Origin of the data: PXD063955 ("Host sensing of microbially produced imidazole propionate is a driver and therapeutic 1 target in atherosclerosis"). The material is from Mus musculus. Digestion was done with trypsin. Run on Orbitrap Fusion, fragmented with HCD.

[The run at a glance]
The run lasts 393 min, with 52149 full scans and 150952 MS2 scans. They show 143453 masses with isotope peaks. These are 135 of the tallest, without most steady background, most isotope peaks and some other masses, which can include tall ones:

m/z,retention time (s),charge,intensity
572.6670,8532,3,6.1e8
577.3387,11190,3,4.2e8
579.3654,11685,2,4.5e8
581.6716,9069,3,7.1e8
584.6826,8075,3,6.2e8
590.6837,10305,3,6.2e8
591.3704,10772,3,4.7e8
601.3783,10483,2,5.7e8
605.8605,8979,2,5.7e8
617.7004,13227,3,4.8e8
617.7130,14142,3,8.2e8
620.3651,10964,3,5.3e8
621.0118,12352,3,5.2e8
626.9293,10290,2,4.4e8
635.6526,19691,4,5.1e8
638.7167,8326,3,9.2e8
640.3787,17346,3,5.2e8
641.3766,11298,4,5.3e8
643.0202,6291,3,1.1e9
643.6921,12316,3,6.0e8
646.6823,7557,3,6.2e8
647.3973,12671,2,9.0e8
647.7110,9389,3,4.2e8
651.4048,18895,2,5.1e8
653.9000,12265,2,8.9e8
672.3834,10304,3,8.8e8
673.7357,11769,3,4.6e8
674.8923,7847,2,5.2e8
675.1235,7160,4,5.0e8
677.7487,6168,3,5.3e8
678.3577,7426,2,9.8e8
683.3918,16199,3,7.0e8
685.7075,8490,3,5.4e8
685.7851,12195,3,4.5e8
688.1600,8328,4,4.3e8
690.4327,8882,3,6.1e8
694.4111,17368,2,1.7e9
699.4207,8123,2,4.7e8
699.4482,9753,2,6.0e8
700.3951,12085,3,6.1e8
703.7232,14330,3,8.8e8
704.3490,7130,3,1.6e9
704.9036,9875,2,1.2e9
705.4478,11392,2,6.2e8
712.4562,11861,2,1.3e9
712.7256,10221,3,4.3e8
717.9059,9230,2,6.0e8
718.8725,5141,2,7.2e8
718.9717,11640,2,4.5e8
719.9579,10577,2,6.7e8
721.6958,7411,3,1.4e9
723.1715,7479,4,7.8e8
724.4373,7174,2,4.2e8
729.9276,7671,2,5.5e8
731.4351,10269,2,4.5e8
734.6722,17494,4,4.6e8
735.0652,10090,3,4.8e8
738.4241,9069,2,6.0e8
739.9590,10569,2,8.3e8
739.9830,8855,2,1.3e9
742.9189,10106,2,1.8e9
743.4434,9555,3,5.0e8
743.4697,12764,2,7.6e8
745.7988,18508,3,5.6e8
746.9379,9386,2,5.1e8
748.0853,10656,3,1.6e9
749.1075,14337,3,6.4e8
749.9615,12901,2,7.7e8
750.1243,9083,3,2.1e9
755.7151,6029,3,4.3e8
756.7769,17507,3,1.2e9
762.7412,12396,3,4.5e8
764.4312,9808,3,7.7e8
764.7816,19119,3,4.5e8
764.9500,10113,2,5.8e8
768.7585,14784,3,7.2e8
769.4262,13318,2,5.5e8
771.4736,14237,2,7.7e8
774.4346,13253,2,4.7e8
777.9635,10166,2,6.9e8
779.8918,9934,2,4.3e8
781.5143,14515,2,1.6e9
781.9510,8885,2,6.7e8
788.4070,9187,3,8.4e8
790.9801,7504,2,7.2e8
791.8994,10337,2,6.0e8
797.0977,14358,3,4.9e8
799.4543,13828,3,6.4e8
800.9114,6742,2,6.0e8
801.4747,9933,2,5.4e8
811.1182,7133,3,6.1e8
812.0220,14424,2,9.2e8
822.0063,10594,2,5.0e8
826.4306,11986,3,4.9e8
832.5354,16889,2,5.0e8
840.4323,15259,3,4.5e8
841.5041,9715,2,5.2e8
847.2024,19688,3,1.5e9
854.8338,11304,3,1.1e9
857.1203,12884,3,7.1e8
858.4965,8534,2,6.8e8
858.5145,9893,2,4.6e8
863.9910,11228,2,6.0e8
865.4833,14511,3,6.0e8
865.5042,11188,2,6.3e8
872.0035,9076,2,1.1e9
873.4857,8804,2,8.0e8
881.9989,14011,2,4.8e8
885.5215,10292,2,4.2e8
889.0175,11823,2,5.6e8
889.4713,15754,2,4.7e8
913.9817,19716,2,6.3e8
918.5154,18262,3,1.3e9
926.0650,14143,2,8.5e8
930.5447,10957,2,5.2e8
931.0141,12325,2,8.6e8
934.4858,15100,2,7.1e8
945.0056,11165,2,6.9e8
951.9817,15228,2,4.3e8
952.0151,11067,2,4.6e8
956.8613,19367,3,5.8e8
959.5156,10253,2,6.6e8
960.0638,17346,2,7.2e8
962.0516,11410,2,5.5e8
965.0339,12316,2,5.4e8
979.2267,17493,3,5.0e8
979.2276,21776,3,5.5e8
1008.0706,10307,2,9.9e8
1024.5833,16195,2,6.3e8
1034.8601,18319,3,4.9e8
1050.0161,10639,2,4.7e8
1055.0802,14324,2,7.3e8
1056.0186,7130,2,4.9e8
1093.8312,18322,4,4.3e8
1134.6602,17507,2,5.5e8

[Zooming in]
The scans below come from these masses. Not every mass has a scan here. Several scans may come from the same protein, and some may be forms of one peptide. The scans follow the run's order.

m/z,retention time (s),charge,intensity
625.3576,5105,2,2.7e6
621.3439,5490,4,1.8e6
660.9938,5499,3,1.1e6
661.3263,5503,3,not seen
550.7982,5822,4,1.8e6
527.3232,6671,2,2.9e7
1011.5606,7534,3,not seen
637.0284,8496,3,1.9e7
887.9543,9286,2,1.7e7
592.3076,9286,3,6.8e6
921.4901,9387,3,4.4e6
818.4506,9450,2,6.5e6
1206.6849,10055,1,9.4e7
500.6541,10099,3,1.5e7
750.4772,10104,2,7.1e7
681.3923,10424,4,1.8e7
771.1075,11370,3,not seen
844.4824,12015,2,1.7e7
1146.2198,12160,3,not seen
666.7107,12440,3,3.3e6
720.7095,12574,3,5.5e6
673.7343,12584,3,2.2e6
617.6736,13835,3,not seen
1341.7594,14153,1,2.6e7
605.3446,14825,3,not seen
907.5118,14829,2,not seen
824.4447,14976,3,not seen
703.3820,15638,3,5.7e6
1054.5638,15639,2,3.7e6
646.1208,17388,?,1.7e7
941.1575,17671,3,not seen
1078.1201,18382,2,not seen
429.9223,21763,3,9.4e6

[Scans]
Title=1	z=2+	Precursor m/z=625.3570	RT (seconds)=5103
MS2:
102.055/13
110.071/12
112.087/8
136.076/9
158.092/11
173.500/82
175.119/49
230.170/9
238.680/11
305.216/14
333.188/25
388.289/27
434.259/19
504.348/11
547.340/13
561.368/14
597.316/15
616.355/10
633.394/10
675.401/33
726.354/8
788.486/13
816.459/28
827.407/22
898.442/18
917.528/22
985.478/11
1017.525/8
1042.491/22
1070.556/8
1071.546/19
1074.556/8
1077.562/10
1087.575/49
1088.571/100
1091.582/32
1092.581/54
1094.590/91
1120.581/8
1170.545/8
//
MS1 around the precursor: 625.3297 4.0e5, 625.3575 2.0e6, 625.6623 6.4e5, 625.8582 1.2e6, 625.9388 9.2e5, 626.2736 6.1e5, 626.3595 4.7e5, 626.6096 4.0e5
Ion assignments: imm E 102.055; imm R-NH3 112.087; y1-NH3 158.092; y1 175.119; tag ion 305.216; y3 333.188; b1 434.259; b2 547.340; precursor-H2O²⁺ 616.355; b3 675.401; b4 788.486; y7 816.459; b5 917.528
Candidate: [TMTpro]-ELQIEASR
Assignment confidence: almost certain
From: Pericentrin (Pcnt, P48725)

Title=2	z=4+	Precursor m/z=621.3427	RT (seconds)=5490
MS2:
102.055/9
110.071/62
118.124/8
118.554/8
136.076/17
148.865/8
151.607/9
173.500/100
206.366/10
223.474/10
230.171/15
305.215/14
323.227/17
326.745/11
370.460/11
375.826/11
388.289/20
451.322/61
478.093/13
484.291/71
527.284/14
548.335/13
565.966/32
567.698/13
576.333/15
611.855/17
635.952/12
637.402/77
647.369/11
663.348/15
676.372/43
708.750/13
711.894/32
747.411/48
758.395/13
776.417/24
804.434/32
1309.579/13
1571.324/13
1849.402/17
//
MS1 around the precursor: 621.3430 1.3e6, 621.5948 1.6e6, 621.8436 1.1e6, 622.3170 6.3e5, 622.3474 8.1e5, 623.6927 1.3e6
Ion assignments: imm E 102.055; imm H 110.071; tag ion 305.215; y1 451.322; b3²⁺ 484.291; int. K[TMTpro]D 548.335; b5²⁺ 576.333; b6²⁺ 611.855; y2 637.402; b7²⁺ 676.372; b8²⁺ 711.894; b9²⁺ 747.411; y11²⁺ 758.395; b10²⁺ 804.434
Candidate: [TMTpro]-DK[TMTpro]DPSAEAANTHWK[TMTpro]
Assignment confidence: almost certain
From: Rab3 GTPase-activating protein non-catalytic subunit (Rab3gap2, Q8BMG7)

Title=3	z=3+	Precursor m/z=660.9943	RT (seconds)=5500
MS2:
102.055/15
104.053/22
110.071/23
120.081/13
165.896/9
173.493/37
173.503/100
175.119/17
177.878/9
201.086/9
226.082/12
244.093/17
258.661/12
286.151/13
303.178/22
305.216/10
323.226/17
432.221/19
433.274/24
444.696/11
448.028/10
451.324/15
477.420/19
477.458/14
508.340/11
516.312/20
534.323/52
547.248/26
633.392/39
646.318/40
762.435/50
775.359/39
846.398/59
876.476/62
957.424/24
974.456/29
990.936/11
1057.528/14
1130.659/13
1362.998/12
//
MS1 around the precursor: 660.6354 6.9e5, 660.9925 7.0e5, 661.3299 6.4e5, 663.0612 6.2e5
Ion assignments: imm E 102.055; imm M 104.053; y1 175.119; int. AE 201.086; int. EN-H2O 226.082; int. EN 244.093; y2-NH3 286.151; y2 303.178; tag ion 305.216; y3 432.221; b1 433.274; b2-H2O 516.312; b2 534.323; y4 547.248; b3 633.392; y5 646.318; b4 762.435; y6 775.359; y7 846.398; b5 876.476; y8-NH3 957.424; y8 974.456
Candidate: [TMTpro]-QTVENMQAEVDEQR
Assignment confidence: almost certain
From: TBC1 domain family member 31 (Tbc1d31, Q6NXY1)

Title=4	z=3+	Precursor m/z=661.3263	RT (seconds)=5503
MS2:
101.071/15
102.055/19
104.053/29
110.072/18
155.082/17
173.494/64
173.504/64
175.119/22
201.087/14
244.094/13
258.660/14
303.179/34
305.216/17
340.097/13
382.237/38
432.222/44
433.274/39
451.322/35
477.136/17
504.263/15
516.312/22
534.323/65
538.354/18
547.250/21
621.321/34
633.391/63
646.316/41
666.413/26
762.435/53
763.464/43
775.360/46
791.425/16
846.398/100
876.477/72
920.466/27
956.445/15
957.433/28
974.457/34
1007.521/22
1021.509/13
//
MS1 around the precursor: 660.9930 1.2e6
Ion assignments: imm Q 101.071; imm E 102.055; imm M 104.053; y1 175.119; int. AE 201.087; int. EN 244.094; y2 303.179; tag ion 305.216; y3 432.222; b1 433.274; b2-H2O 516.312; b2 534.323; y4 547.250; b3 633.391; y5 646.316; b4 762.435; y6 775.360; y7 846.398; b5 876.477; y8-H2O 956.445; y8-NH3 957.433; y8 974.457; b6 1007.521
Candidate: [TMTpro]-QTVENMQAEVDEQR as its M+1 isotope
Assignment confidence: almost certain
From: TBC1 domain family member 31 (Tbc1d31, Q6NXY1)

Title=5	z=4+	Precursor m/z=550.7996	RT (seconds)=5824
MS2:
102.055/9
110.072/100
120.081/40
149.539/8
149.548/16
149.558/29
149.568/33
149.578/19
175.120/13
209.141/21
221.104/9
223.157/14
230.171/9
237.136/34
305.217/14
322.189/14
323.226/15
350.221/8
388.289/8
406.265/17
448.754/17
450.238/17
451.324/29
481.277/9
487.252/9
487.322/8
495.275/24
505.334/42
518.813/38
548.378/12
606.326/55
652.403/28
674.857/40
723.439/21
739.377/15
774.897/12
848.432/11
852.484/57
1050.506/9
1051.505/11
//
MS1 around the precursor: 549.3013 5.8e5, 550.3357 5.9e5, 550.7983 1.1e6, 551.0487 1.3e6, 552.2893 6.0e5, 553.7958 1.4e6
Ion assignments: imm E 102.055; imm H 110.072; imm F 120.081; y1 175.120; tag ion 305.217; b1 406.265; y4²⁺ 448.754; y8³⁺ 450.238; b2-H2O 487.322; b6²⁺ 495.275; b2 505.334; y7²⁺ 606.326; b3 652.403; y8²⁺ 674.857; b4 723.439; y9²⁺ 739.377; y10²⁺ 774.897; y11²⁺ 848.432; b5 852.484
Candidate: [TMTpro]-TVFAEHISDEC[Carbamidomethyl]K[TMTpro]R
Assignment confidence: almost certain
From: Large ribosomal subunit protein uL3 (Rpl3, P27659)

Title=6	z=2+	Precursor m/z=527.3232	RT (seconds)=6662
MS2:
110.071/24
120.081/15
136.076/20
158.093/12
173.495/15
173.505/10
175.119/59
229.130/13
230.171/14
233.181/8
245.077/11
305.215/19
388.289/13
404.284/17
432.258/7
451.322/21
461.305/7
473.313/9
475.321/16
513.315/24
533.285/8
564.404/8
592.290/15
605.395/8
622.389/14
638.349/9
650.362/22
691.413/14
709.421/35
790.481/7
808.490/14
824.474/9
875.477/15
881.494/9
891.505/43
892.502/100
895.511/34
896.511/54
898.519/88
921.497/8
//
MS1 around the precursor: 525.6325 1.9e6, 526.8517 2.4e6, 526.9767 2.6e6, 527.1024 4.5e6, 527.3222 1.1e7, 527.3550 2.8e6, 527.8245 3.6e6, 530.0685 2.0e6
Ion assignments: imm F 120.081; y1-NH3 158.093; y1 175.119; y2-NH3 229.130; tag ion 305.215; b1 404.284; y4 432.258; b2 475.321; b3 622.389; y6 650.362; b4-H2O 691.413; b4 709.421; b5-H2O 790.481; b5 808.490
Candidate: [TMTpro]-VAFSVAR
Assignment confidence: almost certain
From: Large ribosomal subunit protein uL3 (Rpl3, P27659)

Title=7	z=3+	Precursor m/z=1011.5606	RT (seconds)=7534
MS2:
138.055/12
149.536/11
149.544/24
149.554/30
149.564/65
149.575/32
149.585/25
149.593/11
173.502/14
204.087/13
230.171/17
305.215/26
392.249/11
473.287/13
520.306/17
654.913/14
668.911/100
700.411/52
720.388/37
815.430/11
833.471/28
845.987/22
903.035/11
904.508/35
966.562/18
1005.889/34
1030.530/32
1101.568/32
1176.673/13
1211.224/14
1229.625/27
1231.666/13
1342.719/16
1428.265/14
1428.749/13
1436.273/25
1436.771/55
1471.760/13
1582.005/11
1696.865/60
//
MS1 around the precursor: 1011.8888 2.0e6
Ion assignments: tag ion 305.215; b1 392.249; y4 473.287; b2 520.306; b7²⁺ 668.911; y6 700.411; b4 720.388; b5 833.471; b10²⁺ 845.987; b6 904.508; b12²⁺ 966.562; precursor-NH3³⁺ 1005.889; y9 1030.530; y10 1101.568; y11 1229.625; y12 1342.719; y13 1471.760; y15 1696.865
Candidate: [TMTpro]-SQAELAK[TMTpro]PQELQASQDQVAQVR
Assignment confidence: almost certain
From: Pericentrin (Pcnt, P48725)

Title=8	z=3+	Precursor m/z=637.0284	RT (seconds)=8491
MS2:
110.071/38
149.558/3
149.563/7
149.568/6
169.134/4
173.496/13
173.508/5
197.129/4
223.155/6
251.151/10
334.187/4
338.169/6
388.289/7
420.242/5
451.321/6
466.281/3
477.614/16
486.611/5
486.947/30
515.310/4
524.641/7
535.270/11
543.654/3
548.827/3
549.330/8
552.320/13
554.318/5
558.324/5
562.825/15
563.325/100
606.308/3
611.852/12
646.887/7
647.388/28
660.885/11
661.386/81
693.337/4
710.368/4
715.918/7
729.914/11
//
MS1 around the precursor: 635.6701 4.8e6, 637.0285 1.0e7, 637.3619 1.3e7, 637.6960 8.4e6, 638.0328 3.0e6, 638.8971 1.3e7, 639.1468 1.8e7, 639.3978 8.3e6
Ion assignments: imm H 110.071; int. PV-CO 169.134; int. PV 197.129; int. HL-CO 223.155; int. HL 251.151; int. PVH 334.187; y3 338.169; b1 420.242; b2 535.270; b5-H2O²⁺ 554.318; b5²⁺ 563.325; b3 606.308; b6²⁺ 611.852; b7²⁺ 661.386; b4 693.337; b8²⁺ 729.914
Candidate: [TMTpro]-DDASK[TMTpro]PVHLTAF
Assignment confidence: almost certain
From: Large ribosomal subunit protein uL3 (Rpl3, P27659)

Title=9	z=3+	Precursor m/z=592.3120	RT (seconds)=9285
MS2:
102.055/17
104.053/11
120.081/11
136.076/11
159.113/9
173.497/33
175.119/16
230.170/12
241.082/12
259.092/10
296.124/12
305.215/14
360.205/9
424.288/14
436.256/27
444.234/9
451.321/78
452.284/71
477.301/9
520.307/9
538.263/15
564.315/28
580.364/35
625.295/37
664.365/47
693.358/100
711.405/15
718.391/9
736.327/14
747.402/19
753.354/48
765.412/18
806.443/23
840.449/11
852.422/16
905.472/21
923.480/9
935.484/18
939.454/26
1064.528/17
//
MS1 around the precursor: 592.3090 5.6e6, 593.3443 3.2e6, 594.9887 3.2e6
Ion assignments: imm E 102.055; imm M 104.053; tag ion 305.215; b1 436.256; y1 451.321; b2 564.315; y2 580.364; b3 693.358; y3 711.405; b4 806.443; y4 840.449; b5 935.484; b6 1064.528
Candidate: [TMTpro]-MQEIEEMEK[TMTpro]
Assignment confidence: almost certain
From: SRSF protein kinase 1 (Srpk1, O70551)
Looks chimeric with: [TMTpro]-FPDTASVQSSFER, charge 3, m/z 592.31; its peaks: y1 175.119; y4 538.263; y5 625.295; b3 664.365; y6 753.354; b4 765.412; y7 852.422; b6 923.480; y8 939.454

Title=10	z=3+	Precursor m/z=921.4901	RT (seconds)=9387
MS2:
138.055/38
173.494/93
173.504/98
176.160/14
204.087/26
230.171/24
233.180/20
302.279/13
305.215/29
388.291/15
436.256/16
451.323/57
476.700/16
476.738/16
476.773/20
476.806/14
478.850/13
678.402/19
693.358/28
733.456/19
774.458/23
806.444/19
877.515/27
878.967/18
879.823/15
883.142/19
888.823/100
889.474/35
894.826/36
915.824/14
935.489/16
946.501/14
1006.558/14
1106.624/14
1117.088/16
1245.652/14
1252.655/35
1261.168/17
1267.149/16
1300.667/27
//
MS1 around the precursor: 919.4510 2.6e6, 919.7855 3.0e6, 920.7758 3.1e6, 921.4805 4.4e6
Against scan 9, this peptide measures about 987.53 Da heavier. Shared peaks include scan 9's b1, b3, b4, b5 and y1.
Ion assignments: tag ion 305.215; b1 436.256; y1 451.323; b3 693.358; y4 733.456; b4 806.444; y6 877.515; b9²⁺ 878.967; precursor-NH3³⁺ 915.824; b5 935.489; y7 1006.558
Candidate: [TMTpro]-MQEIEEMEK[TMTpro]ESGPGQK[TMTpro]
Assignment confidence: almost certain
From: SRSF protein kinase 1 (Srpk1, O70551)

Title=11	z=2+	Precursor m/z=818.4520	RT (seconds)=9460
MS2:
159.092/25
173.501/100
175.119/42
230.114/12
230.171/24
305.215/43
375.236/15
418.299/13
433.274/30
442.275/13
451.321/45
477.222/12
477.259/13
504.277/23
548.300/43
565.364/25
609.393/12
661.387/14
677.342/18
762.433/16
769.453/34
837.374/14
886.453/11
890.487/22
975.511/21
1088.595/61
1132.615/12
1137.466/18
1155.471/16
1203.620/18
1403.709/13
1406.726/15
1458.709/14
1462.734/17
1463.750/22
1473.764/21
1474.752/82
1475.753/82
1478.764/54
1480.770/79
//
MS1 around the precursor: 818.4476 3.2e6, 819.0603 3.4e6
Ion assignments: y1 175.119; tag ion 305.215; y3 375.236; b1 433.274; y4 504.277; b2 548.300; b3 661.387; b4 762.433; b5 890.487; y8 975.511; y9 1088.595; b7 1132.615; y10 1203.620
Candidate: [TMTpro]-QDITQLEESIR
Assignment confidence: almost certain
From: SRSF protein kinase 1 (Srpk1, O70551)

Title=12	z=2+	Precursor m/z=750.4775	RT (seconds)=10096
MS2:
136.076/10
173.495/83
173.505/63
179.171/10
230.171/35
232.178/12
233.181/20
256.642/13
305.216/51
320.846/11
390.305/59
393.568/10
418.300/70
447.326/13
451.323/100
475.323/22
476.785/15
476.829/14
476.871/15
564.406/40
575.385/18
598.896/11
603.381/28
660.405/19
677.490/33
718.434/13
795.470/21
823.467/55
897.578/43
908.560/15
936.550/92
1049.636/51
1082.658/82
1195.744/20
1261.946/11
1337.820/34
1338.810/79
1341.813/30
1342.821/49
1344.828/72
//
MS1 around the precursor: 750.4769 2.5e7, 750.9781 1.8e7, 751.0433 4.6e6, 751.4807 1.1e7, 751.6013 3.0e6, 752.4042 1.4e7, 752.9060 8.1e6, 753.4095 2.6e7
Ion assignments: imm Y 136.076; tag ion 305.216; a1 390.305; b1 418.300; a2 447.326; y1 451.323; b2 475.323; y2 564.406; a3 575.385; b3 603.381; b4 660.405; y3 677.490; a5 795.470; b5 823.467; y5 897.578; a6 908.560; b6 936.550; b7 1049.636; y7 1082.658
Candidate: [TMTpro]-IGQGYLIK[TMTpro]
Assignment confidence: almost certain
From: Large ribosomal subunit protein uL3 (Rpl3, P27659)

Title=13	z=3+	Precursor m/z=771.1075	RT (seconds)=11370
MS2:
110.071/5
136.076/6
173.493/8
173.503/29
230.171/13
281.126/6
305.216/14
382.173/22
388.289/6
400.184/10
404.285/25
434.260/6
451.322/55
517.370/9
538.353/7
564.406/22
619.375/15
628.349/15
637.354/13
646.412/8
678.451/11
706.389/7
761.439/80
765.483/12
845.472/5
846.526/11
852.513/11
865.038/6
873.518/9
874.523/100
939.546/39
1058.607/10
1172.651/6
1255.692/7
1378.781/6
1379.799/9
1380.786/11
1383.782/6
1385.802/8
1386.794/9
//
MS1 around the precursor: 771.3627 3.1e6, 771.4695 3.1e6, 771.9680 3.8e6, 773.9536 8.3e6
Ion assignments: tag ion 305.216; int. PSNT 400.184; b1 404.285; y1 451.322; b2 517.370; y2 564.406; b3 646.412; y3 678.451; b4 761.439; y4 765.483; a5 846.526; y5 852.513; b5 874.523; y6 939.546; b7 1058.607; b8 1172.651; b9-H2O 1255.692
Candidate: [TMTpro]-VIEDLPSNTVSSSNLK[TMTpro]
Assignment confidence: almost certain
From: TBC1 domain family member 31 (Tbc1d31, Q6NXY1)

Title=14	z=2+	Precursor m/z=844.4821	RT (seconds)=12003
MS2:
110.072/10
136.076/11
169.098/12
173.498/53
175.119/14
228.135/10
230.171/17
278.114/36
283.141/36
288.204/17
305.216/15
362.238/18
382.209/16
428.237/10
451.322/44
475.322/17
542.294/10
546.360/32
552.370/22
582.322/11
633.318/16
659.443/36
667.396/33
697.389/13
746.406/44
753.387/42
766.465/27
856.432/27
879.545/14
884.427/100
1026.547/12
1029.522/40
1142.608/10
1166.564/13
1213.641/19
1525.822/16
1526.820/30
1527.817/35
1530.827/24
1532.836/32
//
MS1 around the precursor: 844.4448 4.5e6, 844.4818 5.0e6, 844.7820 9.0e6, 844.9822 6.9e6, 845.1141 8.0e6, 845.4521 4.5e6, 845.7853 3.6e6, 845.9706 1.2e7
Ion assignments: y1 175.119; y2 288.204; tag ion 305.216; b1 362.238; b2 475.322; b3 546.360; b4 659.443; y6 746.406; y9 1029.522; y10 1142.608; y11 1213.641
Candidate: [TMTpro]-GIALPADTVEELR
Assignment confidence: almost certain
From: Adenosine deaminase (Ada, P03958)

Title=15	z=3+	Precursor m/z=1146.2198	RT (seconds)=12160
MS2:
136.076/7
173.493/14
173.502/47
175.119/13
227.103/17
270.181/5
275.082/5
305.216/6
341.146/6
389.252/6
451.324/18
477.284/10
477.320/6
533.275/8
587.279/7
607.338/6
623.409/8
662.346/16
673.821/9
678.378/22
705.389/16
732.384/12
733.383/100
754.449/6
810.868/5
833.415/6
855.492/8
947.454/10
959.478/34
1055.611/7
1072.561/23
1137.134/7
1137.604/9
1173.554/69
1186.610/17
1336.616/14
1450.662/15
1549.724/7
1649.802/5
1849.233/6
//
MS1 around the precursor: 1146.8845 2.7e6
Ion assignments: imm Y 136.076; y1 175.119; int. PE 227.103; int. GVI 270.181; int. NC[Carbamidomethyl] 275.082; tag ion 305.216; int. PEN 341.146; y3 389.252; y10²⁺ 587.279; b5 662.346; a6 705.389; b6 733.383; y7 833.415; y8 947.454; b8 959.478; b9 1072.561; y10 1173.554; b10 1186.610; y11 1336.616; y12 1450.662; y13 1549.724
Candidate: [TMTpro]-GGEGGAPEINC[Carbamidomethyl]N[Deamidated]GVIGVVNYPENSNNETLR as its M+1 isotope
Assignment confidence: highly likely
From: SRSF protein kinase 1 (Srpk1, O70551)

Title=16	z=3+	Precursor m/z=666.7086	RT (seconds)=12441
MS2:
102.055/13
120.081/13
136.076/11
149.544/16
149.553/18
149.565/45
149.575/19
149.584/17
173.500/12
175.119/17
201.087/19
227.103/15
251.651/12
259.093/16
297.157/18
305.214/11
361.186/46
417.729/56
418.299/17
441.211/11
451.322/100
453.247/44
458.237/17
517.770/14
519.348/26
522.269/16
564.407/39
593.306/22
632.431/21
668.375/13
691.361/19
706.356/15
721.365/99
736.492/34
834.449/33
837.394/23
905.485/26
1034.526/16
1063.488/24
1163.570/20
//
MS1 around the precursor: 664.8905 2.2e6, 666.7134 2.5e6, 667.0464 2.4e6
Ion assignments: imm E 102.055; tag ion 305.214; y1 451.322; b2 522.269; y2 564.407; b3 593.306; b4 721.365; y4 736.492; b5 834.449; b6 905.485; b7 1034.526; b8 1163.570
Candidate: [TMTpro]-GC[Carbamidomethyl]AQLAEEVATLK[TMTpro]
Assignment confidence: highly likely
From: Pericentrin (Pcnt, P48725)
Looks chimeric with: [TMTpro]-LTITSNPEMTFPGER, charge 3, m/z 666.35; its peaks: y1 175.119; y3 361.186; y4 458.237; b2 519.348; b3 632.431; y6 706.356; y7 837.394; y9 1063.488

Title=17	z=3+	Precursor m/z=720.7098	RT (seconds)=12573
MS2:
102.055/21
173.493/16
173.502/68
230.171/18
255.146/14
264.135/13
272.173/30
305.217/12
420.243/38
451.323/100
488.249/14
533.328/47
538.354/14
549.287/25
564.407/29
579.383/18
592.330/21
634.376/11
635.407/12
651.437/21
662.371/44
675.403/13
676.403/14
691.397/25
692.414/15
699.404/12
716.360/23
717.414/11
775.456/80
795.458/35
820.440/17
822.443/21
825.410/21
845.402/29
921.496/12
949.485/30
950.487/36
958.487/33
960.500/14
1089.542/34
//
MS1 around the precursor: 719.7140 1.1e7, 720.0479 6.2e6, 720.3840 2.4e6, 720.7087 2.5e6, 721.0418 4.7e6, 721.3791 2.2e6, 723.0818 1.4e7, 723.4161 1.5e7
Ion assignments: imm E 102.055; y2-NH3 255.146; y2 272.173; tag ion 305.217; b1 420.243; y4 488.249; b2 533.328; b4-H2O 699.404; y6 716.360; b4 717.414; y7 845.402; y8 958.487; b7 960.500; b8 1089.542
Candidate: [TMTpro]-DLPSAGDEILEVESEPR
Assignment confidence: highly likely
From: Translation initiation factor IF-2, mitochondrial (Mtif2, Q91YJ5)
Looks chimeric with: [TMTpro]-ASEVEEILDGNDEK[TMTpro], charge 3, m/z 719.38; its peaks: y1 451.323; b3 592.330; b4 691.397; b5 820.440; b6 949.485

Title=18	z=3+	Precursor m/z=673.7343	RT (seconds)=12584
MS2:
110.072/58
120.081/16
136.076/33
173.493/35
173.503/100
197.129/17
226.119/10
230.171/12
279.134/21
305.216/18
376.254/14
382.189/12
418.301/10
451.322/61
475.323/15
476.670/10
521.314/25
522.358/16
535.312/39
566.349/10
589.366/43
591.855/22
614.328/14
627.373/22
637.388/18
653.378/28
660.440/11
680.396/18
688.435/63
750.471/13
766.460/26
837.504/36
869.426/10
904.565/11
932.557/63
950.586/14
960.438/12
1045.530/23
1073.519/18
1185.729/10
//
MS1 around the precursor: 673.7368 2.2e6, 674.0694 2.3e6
Ion assignments: imm H 110.072; imm F 120.081; int. VP 197.129; tag ion 305.216; b1 376.254; int. PFH 382.189; y1 451.322; b2 475.323; b7²⁺ 535.312; y2 566.349; b3 589.366; b8²⁺ 591.855; b9²⁺ 627.373; y3 653.378; a4 660.440; b4 688.435; y4 766.460; y5 837.504; a6 904.565; b6 932.557; y6 950.586
Candidate: [TMTpro]-AVNVPFHLALSDK[TMTpro]
Assignment confidence: almost certain
From: Rab3 GTPase-activating protein non-catalytic subunit (Rab3gap2, Q8BMG7)

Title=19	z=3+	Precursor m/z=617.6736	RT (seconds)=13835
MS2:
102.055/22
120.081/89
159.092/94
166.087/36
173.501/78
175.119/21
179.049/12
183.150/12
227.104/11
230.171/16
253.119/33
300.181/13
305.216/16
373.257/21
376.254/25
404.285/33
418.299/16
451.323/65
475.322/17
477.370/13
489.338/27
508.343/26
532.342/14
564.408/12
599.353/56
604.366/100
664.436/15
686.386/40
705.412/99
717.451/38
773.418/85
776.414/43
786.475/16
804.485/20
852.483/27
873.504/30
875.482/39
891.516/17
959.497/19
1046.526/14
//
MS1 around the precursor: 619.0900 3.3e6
Ion assignments: imm E 102.055; imm W 159.092; y1 175.119; int. PE 227.104; y5²⁺ 300.181; tag ion 305.216; y3 373.257; b1 376.254; b2 489.338; y5 599.353; b3 604.366; y6 686.386; b4 717.451; y7 773.418; b5-H2O 786.475; b5 804.485; b6-H2O 873.504; b6 891.516; y8 959.497; y9 1046.526
Candidate: [TMTpro]-ALDLSSWSSPEVVR as its M+1 isotope
Assignment confidence: almost certain
From: Pericentrin (Pcnt, P48725)

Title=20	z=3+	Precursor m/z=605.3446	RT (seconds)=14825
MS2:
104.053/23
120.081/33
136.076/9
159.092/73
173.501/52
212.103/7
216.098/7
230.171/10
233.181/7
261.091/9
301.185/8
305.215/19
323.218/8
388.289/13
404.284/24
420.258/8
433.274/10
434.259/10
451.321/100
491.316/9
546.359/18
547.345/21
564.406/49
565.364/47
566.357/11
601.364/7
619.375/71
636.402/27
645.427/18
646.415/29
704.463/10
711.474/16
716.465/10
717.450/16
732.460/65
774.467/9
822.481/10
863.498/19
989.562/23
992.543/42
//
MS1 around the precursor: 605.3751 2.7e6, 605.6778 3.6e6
Ion assignments: imm M 104.053; imm W 159.092; int. SQ 216.098; int. ME 261.091; tag ion 305.215; b1 404.284; y1 451.321; b2 491.316; y2 565.364; b3-H2O 601.364; b3 619.375; y3 636.402; a4 704.463; b4 732.460; y4 822.481; b5 863.498; b6 992.543
Candidate: [TMTpro]-VSQLMEWANK[TMTpro]
Assignment confidence: almost certain
From: Dolichyl-diphosphooligosaccharide--protein glycosyltransferase subunit MAGT1 (Magt1, Q9CQY5)

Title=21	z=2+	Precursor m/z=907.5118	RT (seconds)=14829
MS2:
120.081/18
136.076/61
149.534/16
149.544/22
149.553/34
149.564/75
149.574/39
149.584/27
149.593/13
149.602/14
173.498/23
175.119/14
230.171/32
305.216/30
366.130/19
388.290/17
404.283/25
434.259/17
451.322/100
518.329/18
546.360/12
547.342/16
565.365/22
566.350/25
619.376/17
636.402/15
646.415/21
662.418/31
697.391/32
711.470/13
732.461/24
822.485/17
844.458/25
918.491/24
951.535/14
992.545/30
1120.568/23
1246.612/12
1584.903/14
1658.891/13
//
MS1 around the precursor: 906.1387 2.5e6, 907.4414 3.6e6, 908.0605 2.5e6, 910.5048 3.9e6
Same neutral mass as scan 20, in a different charge state and at about the same time. Shared peaks include that scan's b1, b3, b4, b6, y1, y2, y3 and y4.
Ion assignments: tag ion 305.216; b1 404.283; y1 451.322; y2 565.365; b3 619.376; y3 636.402; b4 732.461; y4 822.485; y5 951.535; b6 992.545
Candidate: [TMTpro]-VSQLMEWANK[TMTpro]
Assignment confidence: almost certain
From: Dolichyl-diphosphooligosaccharide--protein glycosyltransferase subunit MAGT1 (Magt1, Q9CQY5)

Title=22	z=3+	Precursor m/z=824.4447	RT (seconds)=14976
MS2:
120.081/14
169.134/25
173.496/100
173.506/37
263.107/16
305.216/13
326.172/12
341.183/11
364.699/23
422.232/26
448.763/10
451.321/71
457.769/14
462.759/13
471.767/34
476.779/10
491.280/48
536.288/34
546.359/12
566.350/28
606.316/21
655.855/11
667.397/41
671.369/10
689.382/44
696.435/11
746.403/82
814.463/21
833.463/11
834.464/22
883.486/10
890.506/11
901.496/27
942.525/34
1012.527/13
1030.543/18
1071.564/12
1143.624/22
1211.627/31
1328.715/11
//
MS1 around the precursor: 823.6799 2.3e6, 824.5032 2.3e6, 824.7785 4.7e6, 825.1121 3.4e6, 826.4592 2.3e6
Ion assignments: imm F 120.081; tag ion 305.216; int. PVE 326.172; y1 451.321; b2 491.280; y2 566.350; y3 667.397; b4-H2O 671.369; b4 689.382; b5 746.403; y4 814.463; y5-H2O 883.486; y5 901.496; b7 942.525; y6-H2O 1012.527; y6 1030.543; b8 1071.564; y7 1143.624; b10-H2O 1211.627; b11 1328.715
Candidate: [TMTpro]-ADPTGPVEGTVIESFTDK[TMTpro]
Assignment confidence: almost certain
From: Translation initiation factor IF-2, mitochondrial (Mtif2, Q91YJ5)

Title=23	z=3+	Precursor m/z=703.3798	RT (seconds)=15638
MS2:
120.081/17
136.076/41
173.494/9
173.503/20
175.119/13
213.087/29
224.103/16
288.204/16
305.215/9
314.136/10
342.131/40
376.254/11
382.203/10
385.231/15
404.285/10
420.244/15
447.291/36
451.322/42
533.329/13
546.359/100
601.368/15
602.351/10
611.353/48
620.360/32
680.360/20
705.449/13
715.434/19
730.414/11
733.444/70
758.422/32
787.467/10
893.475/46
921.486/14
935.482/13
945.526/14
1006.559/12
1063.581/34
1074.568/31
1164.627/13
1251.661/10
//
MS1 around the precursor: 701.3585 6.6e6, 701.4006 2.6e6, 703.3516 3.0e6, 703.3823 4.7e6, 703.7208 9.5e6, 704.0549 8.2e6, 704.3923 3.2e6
Ion assignments: imm F 120.081; imm Y 136.076; int. PD 213.087; tag ion 305.215; int. PDE 342.131; b1 404.285; y1 451.322; b2 533.329; b3-H2O 602.351; y2 611.353; b3 620.360; a4 705.449; b4-H2O 715.434; b4 733.444; y3 758.422; y4 921.486; b6 945.526; b7 1074.568
Candidate: [TMTpro]-VESLPDELYFC[Carbamidomethyl]K[TMTpro]
Assignment confidence: almost certain
From: Volume-regulated anion channel subunit LRRC8C (Lrrc8c, Q8R502)
Looks chimeric with: [TMTpro]-AAVPSGASTGIYEALELR, charge 3, m/z 703.72; its peaks: y1 175.119; y2 288.204; b2 447.291; b3 546.359; y5 601.368; y6 730.414; b6 787.467; y7 893.475; y8 1006.559; y9 1063.581; y10 1164.627; y11 1251.661

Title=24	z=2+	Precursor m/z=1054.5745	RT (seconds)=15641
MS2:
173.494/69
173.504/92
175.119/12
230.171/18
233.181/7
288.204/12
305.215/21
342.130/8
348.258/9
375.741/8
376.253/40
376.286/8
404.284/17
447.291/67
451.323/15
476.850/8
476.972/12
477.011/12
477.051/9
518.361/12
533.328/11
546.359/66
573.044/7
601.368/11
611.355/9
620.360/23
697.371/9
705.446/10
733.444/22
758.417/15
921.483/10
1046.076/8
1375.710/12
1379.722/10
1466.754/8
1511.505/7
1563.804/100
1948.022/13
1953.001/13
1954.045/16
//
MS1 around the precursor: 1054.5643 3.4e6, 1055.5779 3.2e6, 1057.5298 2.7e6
Same neutral mass as scan 23, at another charge and at about the same time. The peaks in common include that scan's b1, b2, b3, b4, y1, y2, y3 and y4.
Ion assignments: tag ion 305.215; a1 376.286; b1 404.284; y1 451.323; b2 533.328; y2 611.355; b3 620.360; a4 705.446; b4 733.444; y3 758.417; y4 921.483; y8 1375.710
Candidate: [TMTpro]-VESLPDELYFC[Carbamidomethyl]K[TMTpro]
Assignment confidence: highly likely
From: Volume-regulated anion channel subunit LRRC8C (Lrrc8c, Q8R502)
Looks chimeric with: [TMTpro]-AAVPSGASTGIYEALELR, charge 2, m/z 1055.08; its peaks: y1 175.119; y2 288.204; b2 447.291; b3 546.359; y5 601.368; y13 1379.722; y14 1466.754; y15 1563.804

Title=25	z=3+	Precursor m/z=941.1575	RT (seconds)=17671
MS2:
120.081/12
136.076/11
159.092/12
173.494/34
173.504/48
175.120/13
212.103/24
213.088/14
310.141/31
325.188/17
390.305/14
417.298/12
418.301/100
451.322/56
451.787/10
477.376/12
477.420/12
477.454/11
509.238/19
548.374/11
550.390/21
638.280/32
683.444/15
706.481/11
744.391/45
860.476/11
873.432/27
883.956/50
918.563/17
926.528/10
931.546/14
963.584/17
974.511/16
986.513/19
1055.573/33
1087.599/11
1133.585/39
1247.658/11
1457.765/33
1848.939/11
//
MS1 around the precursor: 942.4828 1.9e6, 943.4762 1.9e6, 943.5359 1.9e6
Ion assignments: imm F 120.081; y1 175.120; int. PN 212.103; int. PD 213.088; int. PPD 310.141; int. PNL 325.188; a1 390.305; b1 418.301; int. PPAAGD 509.238; b4 683.444; y6 744.391; y7 873.432; y15²⁺ 883.956; b7 926.528; y8 986.513; b8 1055.573; y9 1133.585; y12 1457.765
Candidate: [TMTpro]-LPPAAGDEPPDPNLFIEPITEER
Assignment confidence: highly likely
From: Chromodomain-helicase-DNA-binding protein 8 (Chd8, Q09XV5)

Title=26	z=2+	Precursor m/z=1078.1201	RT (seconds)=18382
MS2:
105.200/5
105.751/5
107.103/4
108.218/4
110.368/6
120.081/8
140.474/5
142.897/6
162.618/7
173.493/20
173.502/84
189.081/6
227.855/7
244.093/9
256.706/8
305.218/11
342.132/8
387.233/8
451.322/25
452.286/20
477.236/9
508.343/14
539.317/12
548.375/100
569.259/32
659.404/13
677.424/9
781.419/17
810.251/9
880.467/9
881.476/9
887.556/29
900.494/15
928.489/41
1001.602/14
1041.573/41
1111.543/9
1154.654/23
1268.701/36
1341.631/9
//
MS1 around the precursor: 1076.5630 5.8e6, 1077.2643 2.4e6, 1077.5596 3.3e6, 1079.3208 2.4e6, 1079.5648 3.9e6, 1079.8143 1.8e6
Ion assignments: imm F 120.081; tag ion 305.218; y1 451.322; b1 452.286; b2 539.317; y2 548.375; y3-H2O 659.404; y3 677.424; b5 781.419; y5 887.556; a6 900.494; b6 928.489; y6 1001.602; b7 1041.573; b8 1154.654; b9 1268.701
Candidate: [TMTpro]-FSAGNFLINPLEPK[TMTpro]
Assignment confidence: highly likely
From: SRSF protein kinase 1 (Srpk1, O70551)

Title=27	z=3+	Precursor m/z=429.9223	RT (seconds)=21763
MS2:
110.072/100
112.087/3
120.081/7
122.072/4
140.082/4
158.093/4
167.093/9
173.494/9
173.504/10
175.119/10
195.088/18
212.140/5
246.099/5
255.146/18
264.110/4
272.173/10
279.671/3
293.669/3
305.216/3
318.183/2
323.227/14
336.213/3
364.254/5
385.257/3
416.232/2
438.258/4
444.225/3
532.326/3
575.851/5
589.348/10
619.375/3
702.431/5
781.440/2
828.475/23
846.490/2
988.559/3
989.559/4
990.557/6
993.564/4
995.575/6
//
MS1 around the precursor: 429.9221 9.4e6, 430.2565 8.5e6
Ion assignments: imm H 110.072; imm R-NH3 112.087; imm F 120.081; y1-NH3 158.093; y1 175.119; y2-NH3 255.146; y2 272.173; b3²⁺ 293.669; tag ion 305.216; int. LGF 318.183; y3 385.257; y4 532.326; y5 589.348; y6 702.431; y8-H2O 828.475; y8 846.490
Candidate: [TMTpro]-HGSLGFLPR
Assignment confidence: almost certain
From: Large ribosomal subunit protein uL3 (Rpl3, P27659)

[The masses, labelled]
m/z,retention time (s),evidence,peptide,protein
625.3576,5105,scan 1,[TMTpro]-ELQIEASR,Pcnt
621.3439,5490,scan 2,[TMTpro]-DK[TMTpro]DPSAEAANTHWK[TMTpro],Rab3gap2
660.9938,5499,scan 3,[TMTpro]-QTVENMQAEVDEQR,Tbc1d31
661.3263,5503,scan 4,[TMTpro]-QTVENMQAEVDEQR as its M+1 isotope,Tbc1d31
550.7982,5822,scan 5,[TMTpro]-TVFAEHISDEC[Carbamidomethyl]K[TMTpro]R,Rpl3
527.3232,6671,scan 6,[TMTpro]-VAFSVAR,Rpl3
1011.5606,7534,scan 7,[TMTpro]-SQAELAK[TMTpro]PQELQASQDQVAQVR,Pcnt
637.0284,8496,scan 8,[TMTpro]-DDASK[TMTpro]PVHLTAF,Rpl3
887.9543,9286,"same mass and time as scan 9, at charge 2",[TMTpro]-MQEIEEMEK[TMTpro],Srpk1
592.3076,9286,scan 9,[TMTpro]-MQEIEEMEK[TMTpro],Srpk1
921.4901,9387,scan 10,[TMTpro]-MQEIEEMEK[TMTpro]ESGPGQK[TMTpro],Srpk1
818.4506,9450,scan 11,[TMTpro]-QDITQLEESIR,Srpk1
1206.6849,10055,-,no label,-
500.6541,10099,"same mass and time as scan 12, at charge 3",[TMTpro]-IGQGYLIK[TMTpro],Rpl3
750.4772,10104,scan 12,[TMTpro]-IGQGYLIK[TMTpro],Rpl3
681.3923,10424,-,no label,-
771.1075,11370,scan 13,[TMTpro]-VIEDLPSNTVSSSNLK[TMTpro],Tbc1d31
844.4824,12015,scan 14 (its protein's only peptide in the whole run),[TMTpro]-GIALPADTVEELR,Ada (rests on one peptide)
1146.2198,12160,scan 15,[TMTpro]-GGEGGAPEINC[Carbamidomethyl]N[Deamidated]GVIGVVNYPENSNNETLR as its M+1 isotope,Srpk1
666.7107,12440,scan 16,[TMTpro]-GC[Carbamidomethyl]AQLAEEVATLK[TMTpro],Pcnt
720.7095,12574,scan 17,[TMTpro]-DLPSAGDEILEVESEPR,Mtif2
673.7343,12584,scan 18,[TMTpro]-AVNVPFHLALSDK[TMTpro],Rab3gap2
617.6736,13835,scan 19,[TMTpro]-ALDLSSWSSPEVVR as its M+1 isotope,Pcnt
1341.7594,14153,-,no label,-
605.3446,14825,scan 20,[TMTpro]-VSQLMEWANK[TMTpro],Magt1
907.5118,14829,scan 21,[TMTpro]-VSQLMEWANK[TMTpro],Magt1
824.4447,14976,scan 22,[TMTpro]-ADPTGPVEGTVIESFTDK[TMTpro],Mtif2
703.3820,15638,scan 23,[TMTpro]-VESLPDELYFC[Carbamidomethyl]K[TMTpro],Lrrc8c
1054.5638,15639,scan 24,[TMTpro]-VESLPDELYFC[Carbamidomethyl]K[TMTpro],Lrrc8c
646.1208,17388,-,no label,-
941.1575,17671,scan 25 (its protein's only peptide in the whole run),[TMTpro]-LPPAAGDEPPDPNLFIEPITEER,Chd8 (rests on one peptide)
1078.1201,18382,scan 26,[TMTpro]-FSAGNFLINPLEPK[TMTpro],Srpk1
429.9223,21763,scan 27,[TMTpro]-HGSLGFLPR,Rpl3

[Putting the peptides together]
- Scans 1, 7, 16 and 19: 4 peptides of Pericentrin (Pcnt, P48725). These scans cover residues 859-880, 1229-1241, 1852-1865 and 2362-2369 of its 2898 residues.
- Scans 2 and 18: 2 peptides of Rab3 GTPase-activating protein non-catalytic subunit (Rab3gap2, Q8BMG7). These scans cover residues 532-544 and 1210-1223 of its 1366 residues.
- Scans 3, 4 and 13: 2 peptides of TBC1 domain family member 31 (Tbc1d31, Q6NXY1). These scans cover residues 352-367 and 707-720 of its 996 residues.
- Scans 5, 6, 8, 12 and 27: 5 peptides of Large ribosomal subunit protein uL3 (Rpl3, P27659). These scans cover residues 11-19, 35-46, 104-116, 262-268 and 287-294 of its 403 residues.
- Scans 9, 10, 11, 15 and 26: 5 peptides of SRSF protein kinase 1 (Srpk1, O70551). These scans cover residues 286-301, 346-375, 435-445 and 466-479 of its 648 residues.
- Scans 17 and 22: 2 peptides of Translation initiation factor IF-2, mitochondrial (Mtif2, Q91YJ5). These scans cover residues 349-366 and 423-439 of its 727 residues.